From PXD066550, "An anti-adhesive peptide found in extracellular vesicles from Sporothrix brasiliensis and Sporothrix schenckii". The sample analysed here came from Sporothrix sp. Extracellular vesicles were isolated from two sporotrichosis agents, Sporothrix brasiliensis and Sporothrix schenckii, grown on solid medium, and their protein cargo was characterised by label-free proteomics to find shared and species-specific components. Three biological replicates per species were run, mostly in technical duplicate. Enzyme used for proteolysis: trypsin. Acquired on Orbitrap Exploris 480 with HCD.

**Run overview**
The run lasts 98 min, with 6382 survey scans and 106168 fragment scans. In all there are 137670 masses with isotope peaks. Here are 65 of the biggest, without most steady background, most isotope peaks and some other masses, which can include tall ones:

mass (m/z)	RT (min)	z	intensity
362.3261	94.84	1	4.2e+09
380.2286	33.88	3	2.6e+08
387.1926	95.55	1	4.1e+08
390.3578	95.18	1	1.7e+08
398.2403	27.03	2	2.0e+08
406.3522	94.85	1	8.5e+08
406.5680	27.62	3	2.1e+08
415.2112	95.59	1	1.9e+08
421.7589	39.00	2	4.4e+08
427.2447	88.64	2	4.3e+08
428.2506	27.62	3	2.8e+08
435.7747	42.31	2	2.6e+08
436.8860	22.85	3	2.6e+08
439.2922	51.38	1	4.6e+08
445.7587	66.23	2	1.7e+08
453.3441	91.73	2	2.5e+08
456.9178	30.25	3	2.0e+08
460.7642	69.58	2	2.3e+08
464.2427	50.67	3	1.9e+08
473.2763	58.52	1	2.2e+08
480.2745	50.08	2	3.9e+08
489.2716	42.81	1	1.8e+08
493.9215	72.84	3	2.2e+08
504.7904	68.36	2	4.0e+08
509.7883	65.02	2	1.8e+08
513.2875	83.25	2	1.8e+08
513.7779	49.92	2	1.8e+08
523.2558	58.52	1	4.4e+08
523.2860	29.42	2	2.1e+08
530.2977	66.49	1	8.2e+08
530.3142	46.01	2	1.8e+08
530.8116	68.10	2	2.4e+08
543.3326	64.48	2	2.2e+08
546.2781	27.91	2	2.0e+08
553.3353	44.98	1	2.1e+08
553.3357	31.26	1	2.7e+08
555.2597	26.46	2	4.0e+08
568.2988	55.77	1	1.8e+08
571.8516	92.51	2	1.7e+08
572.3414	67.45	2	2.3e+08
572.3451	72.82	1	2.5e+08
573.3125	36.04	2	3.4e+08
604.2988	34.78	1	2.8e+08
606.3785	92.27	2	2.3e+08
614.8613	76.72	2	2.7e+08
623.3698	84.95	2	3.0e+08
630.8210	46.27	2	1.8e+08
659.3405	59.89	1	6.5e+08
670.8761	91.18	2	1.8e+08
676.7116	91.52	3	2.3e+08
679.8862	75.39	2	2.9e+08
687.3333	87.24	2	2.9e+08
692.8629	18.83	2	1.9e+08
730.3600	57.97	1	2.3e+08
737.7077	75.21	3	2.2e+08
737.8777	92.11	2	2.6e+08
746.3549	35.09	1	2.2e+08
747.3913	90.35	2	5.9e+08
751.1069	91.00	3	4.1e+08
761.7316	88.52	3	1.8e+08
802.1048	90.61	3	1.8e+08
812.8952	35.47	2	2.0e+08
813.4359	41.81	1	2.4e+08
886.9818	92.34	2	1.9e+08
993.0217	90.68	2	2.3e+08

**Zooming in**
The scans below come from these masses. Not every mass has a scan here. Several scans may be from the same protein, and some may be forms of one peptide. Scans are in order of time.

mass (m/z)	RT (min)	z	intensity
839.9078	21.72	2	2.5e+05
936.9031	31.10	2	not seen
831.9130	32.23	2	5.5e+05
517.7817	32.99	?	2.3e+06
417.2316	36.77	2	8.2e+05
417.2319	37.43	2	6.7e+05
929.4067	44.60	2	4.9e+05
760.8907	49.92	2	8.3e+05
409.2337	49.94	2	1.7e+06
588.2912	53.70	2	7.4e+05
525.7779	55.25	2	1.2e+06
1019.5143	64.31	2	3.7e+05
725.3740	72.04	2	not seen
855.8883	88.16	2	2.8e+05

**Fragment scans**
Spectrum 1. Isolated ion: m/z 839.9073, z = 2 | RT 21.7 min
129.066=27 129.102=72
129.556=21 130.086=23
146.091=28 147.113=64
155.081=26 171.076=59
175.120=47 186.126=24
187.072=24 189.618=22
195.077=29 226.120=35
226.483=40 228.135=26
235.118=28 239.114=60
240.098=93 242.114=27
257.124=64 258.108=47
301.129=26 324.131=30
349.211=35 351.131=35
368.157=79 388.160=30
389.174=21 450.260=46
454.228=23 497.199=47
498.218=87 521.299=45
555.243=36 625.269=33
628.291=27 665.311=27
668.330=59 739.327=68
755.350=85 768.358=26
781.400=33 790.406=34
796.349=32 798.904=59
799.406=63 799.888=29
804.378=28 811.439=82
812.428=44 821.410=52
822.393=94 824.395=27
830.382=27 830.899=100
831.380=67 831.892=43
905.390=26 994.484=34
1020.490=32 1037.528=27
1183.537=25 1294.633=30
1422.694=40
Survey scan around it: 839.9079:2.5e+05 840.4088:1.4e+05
Match: QQQEQQQLM(ox)ATTTK
Match confidence: almost certain
Also possible: n/a
Source protein: Pre-mRNA-splicing factor 8 (PRP8, A0ABP0DK81, Sporothrix epigloea)
Explained peaks: y1-H2O (129.10) | y1-NH3 (130.09) | y1 (147.11) | b2-H2O (239.11) | b2-NH3 (240.10) | b2 (257.12) | y3 (349.21) | b3-NH3 (368.16) | y4 (450.26) | b4-NH3 (497.20) | y5 (521.30) | b5-NH3 (625.27) | y6 (668.33) | y7 (781.40) | precursor-H2O^2 (830.90) | precursor-NH3^2 (831.38) | y9-NH3 (1020.49) | y9 (1037.53) | y11 (1294.63) | y12 (1422.69)

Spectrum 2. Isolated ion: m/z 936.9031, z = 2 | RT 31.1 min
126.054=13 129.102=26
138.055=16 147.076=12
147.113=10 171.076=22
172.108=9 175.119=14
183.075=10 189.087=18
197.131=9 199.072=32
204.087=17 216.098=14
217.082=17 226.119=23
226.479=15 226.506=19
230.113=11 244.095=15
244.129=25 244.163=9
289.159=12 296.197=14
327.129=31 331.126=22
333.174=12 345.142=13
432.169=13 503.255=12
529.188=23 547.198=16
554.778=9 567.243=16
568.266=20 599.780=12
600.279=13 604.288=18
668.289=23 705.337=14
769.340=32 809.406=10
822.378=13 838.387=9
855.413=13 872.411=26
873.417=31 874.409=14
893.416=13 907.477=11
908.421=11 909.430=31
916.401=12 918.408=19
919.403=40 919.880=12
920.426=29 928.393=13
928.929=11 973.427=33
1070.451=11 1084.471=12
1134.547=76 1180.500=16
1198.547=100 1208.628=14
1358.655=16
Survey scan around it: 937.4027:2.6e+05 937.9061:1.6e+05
Match: DTQSDQPQGFTTSM(ox)GEK
Match confidence: almost certain
Also possible: n/a
Source protein: Pre-mRNA-splicing factor 8 (PRP8, A0ABP0DK81, Sporothrix epigloea)
Explained peaks: y1-H2O (129.10) | y1 (147.11) | a2 (189.09) | b2-H2O (199.07) | b2 (217.08) | b3-H2O (327.13) | int(QSD) (331.13) | y3 (333.17) | b3 (345.14) | b4 (432.17) | b5-H2O (529.19) | b5 (547.20) | y5 (567.24) | y11^2 (599.78) | y11^2 isotope (600.28) | y6 (668.29) | y7-CH4SO (705.34) | y7 (769.34) | y9-CH4SO (909.43) | y8 (916.40) | precursor-NH3^2 (928.39) | y9 (973.43) | y10-NH3 (1084.47) | y11-CH4SO (1134.55) | y11 (1198.55)

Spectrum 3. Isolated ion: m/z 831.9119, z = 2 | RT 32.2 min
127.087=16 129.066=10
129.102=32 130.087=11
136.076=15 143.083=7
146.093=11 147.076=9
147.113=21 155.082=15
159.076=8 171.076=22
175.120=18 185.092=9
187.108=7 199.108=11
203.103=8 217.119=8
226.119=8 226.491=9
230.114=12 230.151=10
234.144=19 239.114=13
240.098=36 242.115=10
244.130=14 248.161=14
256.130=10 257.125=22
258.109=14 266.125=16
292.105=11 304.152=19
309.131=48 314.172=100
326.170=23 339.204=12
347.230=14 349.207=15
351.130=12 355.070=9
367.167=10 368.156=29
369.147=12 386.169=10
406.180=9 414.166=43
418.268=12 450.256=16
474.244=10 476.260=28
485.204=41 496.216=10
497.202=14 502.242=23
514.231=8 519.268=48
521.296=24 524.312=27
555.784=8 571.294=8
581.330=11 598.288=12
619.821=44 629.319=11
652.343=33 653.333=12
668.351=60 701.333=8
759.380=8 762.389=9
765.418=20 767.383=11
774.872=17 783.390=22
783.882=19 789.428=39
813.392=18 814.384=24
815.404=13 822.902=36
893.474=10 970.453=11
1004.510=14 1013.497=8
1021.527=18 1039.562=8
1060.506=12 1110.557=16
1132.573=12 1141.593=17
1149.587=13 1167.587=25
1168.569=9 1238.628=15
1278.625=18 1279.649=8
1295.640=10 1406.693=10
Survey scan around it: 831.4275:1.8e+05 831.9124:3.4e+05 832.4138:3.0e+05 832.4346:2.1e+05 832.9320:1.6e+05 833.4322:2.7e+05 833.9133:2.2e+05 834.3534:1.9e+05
Relative to scan 1, the neutral mass is about 15.99 Da lighter. Shared peaks include that scan's b2, y1, y3, y4 and y5. Shifted by that mass: that scan's y6 to 652.34, y7 to 765.42, y9 to 1021.53, y11 to 1278.63, y12 to 1406.69.
Match: QQQEQQQLMATTTK
Match confidence: almost certain
Also possible: n/a
Source protein: Pre-mRNA-splicing factor 8 (PRP8, A0ABP0DK81, Sporothrix epigloea)
Explained peaks: y1-H2O (129.10) | y1-NH3 (130.09) | y1 (147.11) | y2-H2O (230.15) | b2-H2O (239.11) | b2-NH3 (240.10) | y2 (248.16) | b2 (257.13) | int(TTT) (304.15) | y3 (349.21) | b3-H2O (367.17) | b3-NH3 (368.16) | int(QQE) (386.17) | y4 (450.26) | b4-H2O (496.22) | b4-NH3 (497.20) | b4 (514.23) | y5 (521.30) | y6 (652.34) | y13-NH3^2 (759.38) | y7 (765.42) | precursor-H2O^2 (822.90) | y8 (893.47) | y9-NH3 (1004.51) | y9 (1021.53) | y10-NH3 (1132.57) | y10 (1149.59) | y11 (1278.63) | y12 (1406.69)

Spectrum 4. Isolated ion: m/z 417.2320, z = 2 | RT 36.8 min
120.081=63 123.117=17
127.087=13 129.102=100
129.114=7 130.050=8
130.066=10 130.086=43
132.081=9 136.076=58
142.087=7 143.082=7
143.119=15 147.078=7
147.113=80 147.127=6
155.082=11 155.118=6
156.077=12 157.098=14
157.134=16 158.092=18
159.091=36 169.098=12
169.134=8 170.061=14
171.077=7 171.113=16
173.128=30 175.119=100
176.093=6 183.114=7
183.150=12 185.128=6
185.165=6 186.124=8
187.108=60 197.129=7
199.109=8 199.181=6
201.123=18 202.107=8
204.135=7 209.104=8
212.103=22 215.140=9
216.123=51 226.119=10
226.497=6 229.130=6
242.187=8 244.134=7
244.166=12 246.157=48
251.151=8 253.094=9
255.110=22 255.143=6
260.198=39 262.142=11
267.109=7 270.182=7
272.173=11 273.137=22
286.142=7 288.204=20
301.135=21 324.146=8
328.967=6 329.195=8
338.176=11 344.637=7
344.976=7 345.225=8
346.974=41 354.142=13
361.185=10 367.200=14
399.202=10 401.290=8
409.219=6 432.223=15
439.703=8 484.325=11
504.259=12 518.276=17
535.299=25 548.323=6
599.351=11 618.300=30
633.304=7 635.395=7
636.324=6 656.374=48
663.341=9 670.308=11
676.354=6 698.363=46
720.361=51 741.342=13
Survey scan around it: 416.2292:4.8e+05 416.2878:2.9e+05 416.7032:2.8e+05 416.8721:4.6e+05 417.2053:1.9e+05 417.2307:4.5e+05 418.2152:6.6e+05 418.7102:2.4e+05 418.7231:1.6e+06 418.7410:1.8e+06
Match: LGDM(ox)ILR
Match confidence: highly likely
Also possible: n/a
Source protein: Pre-mRNA-splicing factor 8 (PRP8, A0ABP0DK81, Sporothrix epigloea)
Explained peaks: R immonium (129.11) | a2 (143.12) | y1-NH3 (158.09) | b2 (171.11) | y1 (175.12) | b3 (286.14) | y2 (288.20) | y3 (401.29) | y4-CH4SO (484.33) | y4 (548.32) | y5-CH4SO (599.35) | y6-CH4SO (656.37) | y5 (663.34) | y6 (720.36)

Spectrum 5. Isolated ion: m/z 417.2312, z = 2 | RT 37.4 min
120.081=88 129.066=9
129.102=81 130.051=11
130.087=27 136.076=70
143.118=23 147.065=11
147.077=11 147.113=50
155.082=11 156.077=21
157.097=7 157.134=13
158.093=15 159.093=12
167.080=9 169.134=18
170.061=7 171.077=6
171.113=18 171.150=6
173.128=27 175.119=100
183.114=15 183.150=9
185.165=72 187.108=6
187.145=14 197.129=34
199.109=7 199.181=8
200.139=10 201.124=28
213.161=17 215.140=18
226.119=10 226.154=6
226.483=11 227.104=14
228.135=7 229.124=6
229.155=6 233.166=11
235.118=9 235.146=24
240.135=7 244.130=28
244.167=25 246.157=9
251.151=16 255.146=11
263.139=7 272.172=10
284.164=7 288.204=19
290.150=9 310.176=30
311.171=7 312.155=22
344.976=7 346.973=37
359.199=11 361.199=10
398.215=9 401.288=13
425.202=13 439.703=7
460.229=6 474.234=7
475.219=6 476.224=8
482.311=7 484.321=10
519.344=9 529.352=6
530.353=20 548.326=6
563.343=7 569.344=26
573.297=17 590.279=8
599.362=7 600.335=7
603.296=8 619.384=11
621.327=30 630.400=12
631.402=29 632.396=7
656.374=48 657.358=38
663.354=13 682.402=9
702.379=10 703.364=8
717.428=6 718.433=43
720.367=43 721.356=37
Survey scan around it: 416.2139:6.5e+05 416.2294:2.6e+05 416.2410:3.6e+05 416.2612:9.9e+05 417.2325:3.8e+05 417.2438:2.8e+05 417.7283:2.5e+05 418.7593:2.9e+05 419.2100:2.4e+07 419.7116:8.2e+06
Same precursor as scan 4. Shared peaks include scan 4's b2, y1, y2, y3, y4, y5 and y6.
Match: LGDM(ox)ILR
Match confidence: highly likely
Also possible: n/a
Source protein: Pre-mRNA-splicing factor 8 (PRP8, A0ABP0DK81, Sporothrix epigloea)
Explained peaks: a2 (143.12) | y1-NH3 (158.09) | b2 (171.11) | y1 (175.12) | y2 (288.20) | y3 (401.29) | y4 (548.33) | y6-CH4SO (656.37) | y5 (663.35) | y6 (720.37)

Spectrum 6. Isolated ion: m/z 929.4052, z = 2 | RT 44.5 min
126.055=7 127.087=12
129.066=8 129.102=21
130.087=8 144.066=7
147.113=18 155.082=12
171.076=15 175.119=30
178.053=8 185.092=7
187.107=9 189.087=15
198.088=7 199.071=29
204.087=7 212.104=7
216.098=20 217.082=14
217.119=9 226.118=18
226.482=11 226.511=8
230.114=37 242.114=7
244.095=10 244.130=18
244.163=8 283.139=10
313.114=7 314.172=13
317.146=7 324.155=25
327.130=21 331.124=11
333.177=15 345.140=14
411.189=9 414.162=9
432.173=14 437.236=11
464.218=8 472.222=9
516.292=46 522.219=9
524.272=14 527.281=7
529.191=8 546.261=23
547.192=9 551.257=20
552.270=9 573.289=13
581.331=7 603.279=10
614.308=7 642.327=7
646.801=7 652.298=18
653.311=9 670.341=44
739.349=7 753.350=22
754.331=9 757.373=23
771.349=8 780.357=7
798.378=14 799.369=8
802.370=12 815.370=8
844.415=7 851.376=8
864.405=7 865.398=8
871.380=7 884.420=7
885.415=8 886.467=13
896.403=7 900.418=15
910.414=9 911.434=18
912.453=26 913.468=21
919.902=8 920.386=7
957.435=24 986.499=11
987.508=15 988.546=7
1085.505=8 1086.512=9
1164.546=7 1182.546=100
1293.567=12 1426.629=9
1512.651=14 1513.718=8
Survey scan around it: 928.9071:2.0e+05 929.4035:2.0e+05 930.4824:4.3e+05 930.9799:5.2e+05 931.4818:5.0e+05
Match: DTQSDQPQGFTTSMGEK at M+1
Match confidence: almost certain
Also possible: n/a
Source protein: Pre-mRNA-splicing factor 8 (PRP8, A0ABP0DK81, Sporothrix epigloea)
Explained peaks: y1-H2O (129.10) | y1-NH3 (130.09) | y1 (147.11) | a2 (189.09) | b2-H2O (199.07) | b2 (217.08) | int(PQG) (283.14) | int(QSD-H2O) (313.11) | a3 (317.15) | b3-H2O (327.13) | int(QSD) (331.12) | y3 (333.18) | b3 (345.14) | b4-H2O (414.16) | b4 (432.17) | y4 (464.22) | b5-H2O (529.19) | y12-H2O^2 (646.80) | y6 (652.30) | y7 (753.35) | y8 (900.42) | precursor-H2O^2 (919.90) | precursor-NH3^2 (920.39) | y9 (957.44) | y11-H2O (1164.55) | y11 (1182.55) | y12-NH3 (1293.57) | y14 (1512.65)

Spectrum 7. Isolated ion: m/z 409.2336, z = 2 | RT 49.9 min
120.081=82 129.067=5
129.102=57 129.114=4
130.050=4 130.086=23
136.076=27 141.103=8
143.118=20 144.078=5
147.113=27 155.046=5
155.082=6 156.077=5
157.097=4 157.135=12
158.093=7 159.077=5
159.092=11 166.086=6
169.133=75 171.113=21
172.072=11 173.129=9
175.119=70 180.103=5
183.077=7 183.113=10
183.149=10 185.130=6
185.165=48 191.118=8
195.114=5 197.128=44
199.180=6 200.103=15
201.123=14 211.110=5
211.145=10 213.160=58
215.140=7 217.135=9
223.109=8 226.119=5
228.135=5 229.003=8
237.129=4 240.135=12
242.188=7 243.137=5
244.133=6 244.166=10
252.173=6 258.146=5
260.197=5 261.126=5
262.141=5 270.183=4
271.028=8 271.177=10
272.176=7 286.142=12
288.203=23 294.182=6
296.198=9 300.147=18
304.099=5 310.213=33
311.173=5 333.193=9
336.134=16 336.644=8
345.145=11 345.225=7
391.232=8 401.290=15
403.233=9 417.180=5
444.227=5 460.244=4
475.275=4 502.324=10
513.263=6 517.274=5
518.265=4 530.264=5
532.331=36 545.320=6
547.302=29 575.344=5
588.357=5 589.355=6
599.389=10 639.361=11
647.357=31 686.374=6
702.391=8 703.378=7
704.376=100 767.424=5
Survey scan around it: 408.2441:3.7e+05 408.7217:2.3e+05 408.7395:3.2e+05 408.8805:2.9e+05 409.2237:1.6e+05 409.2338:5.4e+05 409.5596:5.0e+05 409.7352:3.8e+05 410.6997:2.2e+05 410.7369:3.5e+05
Relative to scan 5, the neutral mass is about 16.00 Da lighter. Shared peaks include scan 5's b2, y1, y2 and y3. Moved by the same mass: scan 5's y4 to 532.33, y5 to 647.36, y6 to 704.38.
Match: LGDMILR
Match confidence: almost certain
Also possible: n/a
Source protein: Pre-mRNA-splicing factor 8 (PRP8, A0ABP0DK81, Sporothrix epigloea)
Explained peaks: R immonium (129.11) | a2 (143.12) | y1-NH3 (158.09) | b2 (171.11) | y1 (175.12) | a3 (258.15) | y2-NH3 (271.18) | b3 (286.14) | y2 (288.20) | y3 (401.29) | b4 (417.18) | b5 (530.26) | y4 (532.33) | y5 (647.36) | y6 (704.38)

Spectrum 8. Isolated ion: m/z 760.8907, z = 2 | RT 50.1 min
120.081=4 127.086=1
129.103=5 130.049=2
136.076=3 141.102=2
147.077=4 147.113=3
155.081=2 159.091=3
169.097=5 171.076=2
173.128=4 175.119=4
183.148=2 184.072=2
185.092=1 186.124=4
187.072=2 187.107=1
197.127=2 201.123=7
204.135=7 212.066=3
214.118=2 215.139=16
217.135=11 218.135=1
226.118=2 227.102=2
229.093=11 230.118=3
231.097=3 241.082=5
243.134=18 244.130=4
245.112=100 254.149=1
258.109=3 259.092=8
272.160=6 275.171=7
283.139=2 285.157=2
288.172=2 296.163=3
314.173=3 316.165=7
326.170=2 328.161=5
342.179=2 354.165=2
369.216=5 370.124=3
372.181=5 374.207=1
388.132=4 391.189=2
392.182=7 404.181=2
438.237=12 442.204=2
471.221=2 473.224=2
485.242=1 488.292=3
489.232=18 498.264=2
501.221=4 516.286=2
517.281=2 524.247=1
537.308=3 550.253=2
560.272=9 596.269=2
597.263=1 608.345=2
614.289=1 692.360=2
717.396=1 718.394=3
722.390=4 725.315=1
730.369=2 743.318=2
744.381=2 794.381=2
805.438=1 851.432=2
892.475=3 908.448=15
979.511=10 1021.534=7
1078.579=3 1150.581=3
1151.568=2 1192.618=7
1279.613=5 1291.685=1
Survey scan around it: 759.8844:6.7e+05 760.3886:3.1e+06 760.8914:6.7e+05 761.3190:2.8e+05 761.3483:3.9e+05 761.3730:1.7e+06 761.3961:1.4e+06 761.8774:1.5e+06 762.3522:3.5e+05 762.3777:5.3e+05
Match: NNVNVSSLTTSEVR at M+1
Match confidence: highly likely
Also possible: n/a
Source protein: Pre-mRNA-splicing factor 8 (PRP8, A0ABP0DK81, Sporothrix epigloea)
Explained peaks: y1 (175.12) | b2-NH3 (212.07) | b2 (229.09) | b3 (328.16) | b4 (442.20) | b5-NH3 (524.25) | y6 (692.36) | y7 (805.44) | y8 (892.48) | y9 (979.51) | y10 (1078.58) | y11 (1192.62) | y12 (1291.69)

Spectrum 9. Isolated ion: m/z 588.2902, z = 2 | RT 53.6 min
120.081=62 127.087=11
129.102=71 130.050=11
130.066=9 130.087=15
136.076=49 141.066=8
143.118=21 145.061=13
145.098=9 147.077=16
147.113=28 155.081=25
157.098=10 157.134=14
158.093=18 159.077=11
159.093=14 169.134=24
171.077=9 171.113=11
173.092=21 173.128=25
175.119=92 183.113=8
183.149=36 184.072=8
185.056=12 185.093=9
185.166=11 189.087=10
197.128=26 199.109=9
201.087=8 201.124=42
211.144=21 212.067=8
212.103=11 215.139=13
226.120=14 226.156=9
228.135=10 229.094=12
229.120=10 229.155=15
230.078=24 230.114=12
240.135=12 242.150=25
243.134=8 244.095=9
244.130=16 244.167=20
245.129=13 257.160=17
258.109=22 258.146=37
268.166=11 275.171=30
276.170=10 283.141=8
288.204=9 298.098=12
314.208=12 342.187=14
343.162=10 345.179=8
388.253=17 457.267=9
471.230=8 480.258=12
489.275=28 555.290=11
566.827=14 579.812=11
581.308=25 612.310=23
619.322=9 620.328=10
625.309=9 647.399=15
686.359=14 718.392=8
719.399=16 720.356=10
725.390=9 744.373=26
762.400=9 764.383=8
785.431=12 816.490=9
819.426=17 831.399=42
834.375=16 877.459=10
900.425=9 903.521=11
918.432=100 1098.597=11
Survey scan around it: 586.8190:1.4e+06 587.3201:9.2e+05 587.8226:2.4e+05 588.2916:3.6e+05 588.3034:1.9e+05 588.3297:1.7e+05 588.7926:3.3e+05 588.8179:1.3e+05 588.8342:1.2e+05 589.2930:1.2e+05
Match: SGISSYTAFSR
Match confidence: almost certain
Also possible: n/a
Source protein: Pre-mRNA-splicing factor 8 (PRP8, A0ABP0DK81, Sporothrix epigloea)
Explained peaks: F immonium (120.08) | Y immonium (136.08) | b2 (145.06) | y1-NH3 (158.09) | y1 (175.12) | b3-H2O (240.14) | y2-NH3 (245.13) | b3 (258.15) | b4 (345.18) | y4 (480.26) | y5 (581.31) | y6 (744.37) | y7 (831.40) | y8-H2O (900.43) | y8 (918.43)

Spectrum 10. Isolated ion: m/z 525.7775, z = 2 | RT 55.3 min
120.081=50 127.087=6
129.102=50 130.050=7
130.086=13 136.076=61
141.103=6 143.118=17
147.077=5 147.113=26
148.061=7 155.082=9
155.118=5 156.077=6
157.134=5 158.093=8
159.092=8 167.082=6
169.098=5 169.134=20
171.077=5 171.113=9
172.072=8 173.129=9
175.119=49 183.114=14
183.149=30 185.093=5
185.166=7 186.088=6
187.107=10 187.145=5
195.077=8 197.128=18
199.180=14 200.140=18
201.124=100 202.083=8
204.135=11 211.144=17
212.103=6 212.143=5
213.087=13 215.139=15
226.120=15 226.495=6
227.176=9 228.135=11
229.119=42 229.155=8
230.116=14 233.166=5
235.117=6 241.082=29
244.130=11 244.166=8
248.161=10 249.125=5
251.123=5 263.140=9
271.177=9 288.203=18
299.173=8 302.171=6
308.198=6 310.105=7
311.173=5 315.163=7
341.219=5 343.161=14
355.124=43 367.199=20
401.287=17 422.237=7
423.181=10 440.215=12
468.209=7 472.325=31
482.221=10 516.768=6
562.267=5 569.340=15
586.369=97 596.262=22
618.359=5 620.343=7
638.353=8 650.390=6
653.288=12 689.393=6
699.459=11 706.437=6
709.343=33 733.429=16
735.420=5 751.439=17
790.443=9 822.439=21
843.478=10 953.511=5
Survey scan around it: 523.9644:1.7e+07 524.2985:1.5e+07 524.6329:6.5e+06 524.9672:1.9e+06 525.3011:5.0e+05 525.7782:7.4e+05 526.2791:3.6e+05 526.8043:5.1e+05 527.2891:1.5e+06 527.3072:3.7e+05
Match: DLILNDYGK
Match confidence: almost certain
Also possible: n/a
Source protein: Pre-mRNA-splicing factor 8 (PRP8, A0ABP0DK81, Sporothrix epigloea)
Explained peaks: y1-H2O (129.10) | y1-NH3 (130.09) | Y immonium (136.08) | y1 (147.11) | y2-NH3 (187.11) | a2 (201.12) | y2 (204.14) | b2 (229.12) | int(ILN) (341.22) | int(LND) (343.16) | y3 (367.20) | y4 (482.22) | precursor-H2O^2 (516.77) | b5 (569.34) | y5 (596.26) | y6 (709.34) | y7 (822.44)

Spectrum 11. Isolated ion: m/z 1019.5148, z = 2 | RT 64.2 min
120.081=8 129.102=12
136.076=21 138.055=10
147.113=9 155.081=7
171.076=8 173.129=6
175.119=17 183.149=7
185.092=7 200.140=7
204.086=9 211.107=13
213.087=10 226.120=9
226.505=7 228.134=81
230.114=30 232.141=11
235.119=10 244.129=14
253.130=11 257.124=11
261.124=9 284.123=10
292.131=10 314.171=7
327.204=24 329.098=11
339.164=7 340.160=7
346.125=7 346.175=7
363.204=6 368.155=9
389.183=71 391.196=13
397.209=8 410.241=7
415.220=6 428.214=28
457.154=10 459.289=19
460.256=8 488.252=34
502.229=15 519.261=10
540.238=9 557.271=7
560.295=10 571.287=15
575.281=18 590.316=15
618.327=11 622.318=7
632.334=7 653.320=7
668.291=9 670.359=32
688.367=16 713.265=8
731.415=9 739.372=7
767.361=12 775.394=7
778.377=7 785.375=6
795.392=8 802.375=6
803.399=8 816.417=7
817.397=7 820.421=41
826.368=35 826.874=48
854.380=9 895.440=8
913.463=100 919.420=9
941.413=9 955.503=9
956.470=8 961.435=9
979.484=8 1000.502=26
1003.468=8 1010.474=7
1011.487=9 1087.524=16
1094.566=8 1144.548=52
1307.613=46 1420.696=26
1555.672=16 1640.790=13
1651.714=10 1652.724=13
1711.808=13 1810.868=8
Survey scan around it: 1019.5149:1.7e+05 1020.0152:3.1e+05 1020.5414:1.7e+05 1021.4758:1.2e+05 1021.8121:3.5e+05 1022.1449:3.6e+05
Match: VQVAGYLYGSSPPETDQVK
Match confidence: almost certain
Also possible: n/a
Source protein: Pre-mRNA-splicing factor 8 (PRP8, A0ABP0DK81, Sporothrix epigloea)
Explained peaks: y1-H2O (129.10) | Y immonium (136.08) | y1 (147.11) | a2 (200.14) | b2-NH3 (211.11) | b2 (228.13) | int(AGY) (292.13) | b3 (327.20) | int(ETD) (346.13) | int(VAGY) (391.20) | y5 (590.32) | b6 (618.33) | int(PPETDQ) (668.29) | b7 (731.42) | y7 (816.42) | y8-H2O (895.44) | y8 (913.46) | y9 (1000.50) | y10 (1087.52) | y11 (1144.55) | y12 (1307.61) | y13 (1420.70) | y15 (1640.79) | y16 (1711.81) | y17 (1810.87)

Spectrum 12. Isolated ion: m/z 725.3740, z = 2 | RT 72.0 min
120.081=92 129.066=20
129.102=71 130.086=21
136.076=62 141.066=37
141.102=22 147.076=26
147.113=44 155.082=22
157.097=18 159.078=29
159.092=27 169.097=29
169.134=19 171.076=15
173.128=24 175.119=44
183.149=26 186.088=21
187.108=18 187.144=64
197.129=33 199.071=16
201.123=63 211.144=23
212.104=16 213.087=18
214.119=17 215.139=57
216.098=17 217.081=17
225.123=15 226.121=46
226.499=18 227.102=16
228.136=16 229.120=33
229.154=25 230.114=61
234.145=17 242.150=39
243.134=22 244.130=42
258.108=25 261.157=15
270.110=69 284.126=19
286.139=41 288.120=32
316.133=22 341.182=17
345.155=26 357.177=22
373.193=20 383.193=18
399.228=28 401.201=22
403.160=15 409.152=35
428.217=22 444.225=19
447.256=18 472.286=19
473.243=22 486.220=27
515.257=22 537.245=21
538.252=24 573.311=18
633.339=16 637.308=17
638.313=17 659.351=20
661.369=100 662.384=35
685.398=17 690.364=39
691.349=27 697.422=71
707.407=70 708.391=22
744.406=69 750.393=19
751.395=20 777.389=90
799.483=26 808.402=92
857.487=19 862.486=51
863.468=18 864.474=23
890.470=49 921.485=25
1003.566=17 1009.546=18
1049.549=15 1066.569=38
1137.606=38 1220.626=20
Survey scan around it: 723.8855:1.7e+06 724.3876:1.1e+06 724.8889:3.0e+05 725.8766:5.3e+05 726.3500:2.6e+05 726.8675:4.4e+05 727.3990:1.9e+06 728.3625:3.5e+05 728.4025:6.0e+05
Match: ASELQLPFQAAM(ox)K
Match confidence: almost certain
Also possible: n/a
Source protein: Pre-mRNA-splicing factor 8 (PRP8, A0ABP0DK81, Sporothrix epigloea)
Explained peaks: F immonium (120.08) | y1-H2O (129.10) | y1-NH3 (130.09) | b2-H2O (141.07) | y1 (147.11) | b2 (159.08) | b3-H2O (270.11) | b3 (288.12) | b4-H2O (383.19) | b4 (401.20) | y10-NH3^2 (573.31) | y7-CH4SO (744.41) | y7 (808.40) | y8-CH4SO (857.49) | y8 (921.49) | y9 (1049.55)
Likely co-fragmented peptide: DIQEVILVGGM(ox)TR/2 at m/z 723.88, with y1 (175.12) | b2 (229.12) | b3 (357.18) | b4 (486.22) | y5 (537.25) | y8 (862.49)

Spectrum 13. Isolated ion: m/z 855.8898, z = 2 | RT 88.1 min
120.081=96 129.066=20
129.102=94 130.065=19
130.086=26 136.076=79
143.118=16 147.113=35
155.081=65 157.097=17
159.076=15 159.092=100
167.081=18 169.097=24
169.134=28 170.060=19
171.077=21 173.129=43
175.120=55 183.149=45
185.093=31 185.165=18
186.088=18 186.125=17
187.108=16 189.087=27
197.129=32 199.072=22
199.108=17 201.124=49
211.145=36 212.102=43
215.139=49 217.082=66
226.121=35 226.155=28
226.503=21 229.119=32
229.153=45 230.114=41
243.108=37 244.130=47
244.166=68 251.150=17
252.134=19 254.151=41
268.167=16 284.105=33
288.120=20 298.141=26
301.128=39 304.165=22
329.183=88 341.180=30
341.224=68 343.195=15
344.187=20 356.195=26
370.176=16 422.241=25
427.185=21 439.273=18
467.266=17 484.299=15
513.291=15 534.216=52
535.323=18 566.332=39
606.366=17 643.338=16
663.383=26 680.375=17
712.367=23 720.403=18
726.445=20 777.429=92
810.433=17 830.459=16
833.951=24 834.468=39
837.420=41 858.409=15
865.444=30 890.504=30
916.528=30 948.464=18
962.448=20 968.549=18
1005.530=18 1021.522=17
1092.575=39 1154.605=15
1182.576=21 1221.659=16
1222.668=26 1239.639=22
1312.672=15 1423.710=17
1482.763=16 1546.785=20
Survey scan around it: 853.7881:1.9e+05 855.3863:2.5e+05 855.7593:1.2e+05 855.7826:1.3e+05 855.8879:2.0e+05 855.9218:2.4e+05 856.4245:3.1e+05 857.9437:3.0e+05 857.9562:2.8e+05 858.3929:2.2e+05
Match: WNYSFM(ox)GSDFAGLAK at M+1
Match confidence: about even
Also possible: n/a
Source protein: Pre-mRNA-splicing factor 8 (PRP8, A0ABP0DK81, Sporothrix epigloea), if the peptide is right
Explained peaks: F immonium (120.08) | y1-H2O (129.10) | y1-NH3 (130.09) | Y immonium (136.08) | y1 (147.11) | W immonium (159.09) | y2-NH3 (201.12) | b2-NH3 (284.11) | b2 (301.13) | y6 (606.37) | y9 (865.44) | y12-CH4SO (1182.58)

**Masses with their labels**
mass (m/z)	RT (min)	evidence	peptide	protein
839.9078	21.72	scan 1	QQQEQQQLM(ox)ATTTK	PRP8
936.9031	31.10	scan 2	DTQSDQPQGFTTSM(ox)GEK	PRP8
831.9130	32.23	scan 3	QQQEQQQLMATTTK	PRP8
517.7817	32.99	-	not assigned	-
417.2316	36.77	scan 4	LGDM(ox)ILR	PRP8
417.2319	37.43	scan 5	LGDM(ox)ILR	PRP8
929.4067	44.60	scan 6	DTQSDQPQGFTTSMGEK at M+1	PRP8
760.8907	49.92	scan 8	NNVNVSSLTTSEVR at M+1	PRP8
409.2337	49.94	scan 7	LGDMILR	PRP8
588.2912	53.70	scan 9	SGISSYTAFSR	PRP8
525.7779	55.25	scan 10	DLILNDYGK	PRP8
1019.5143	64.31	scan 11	VQVAGYLYGSSPPETDQVK	PRP8
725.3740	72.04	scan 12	ASELQLPFQAAM(ox)K	PRP8
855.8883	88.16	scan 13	WNYSFM(ox)GSDFAGLAK at M+1 (only a guess)	PRP8, if the peptide is right

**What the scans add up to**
- Scans 1, 2, 3, 4, 5, 6, 7, 8, 9, 10, 11 and 12: 8 peptides of Pre-mRNA-splicing factor 8 (PRP8, A0ABP0DK81, Sporothrix epigloea). These scans cover residues 2078-2090, 2094-2100, 2118-2128, 2178-2186, 2188-2201, 2225-2238, 2315-2333 and 2439-2455 of its 2531 residues. Scan 13 may belong here too.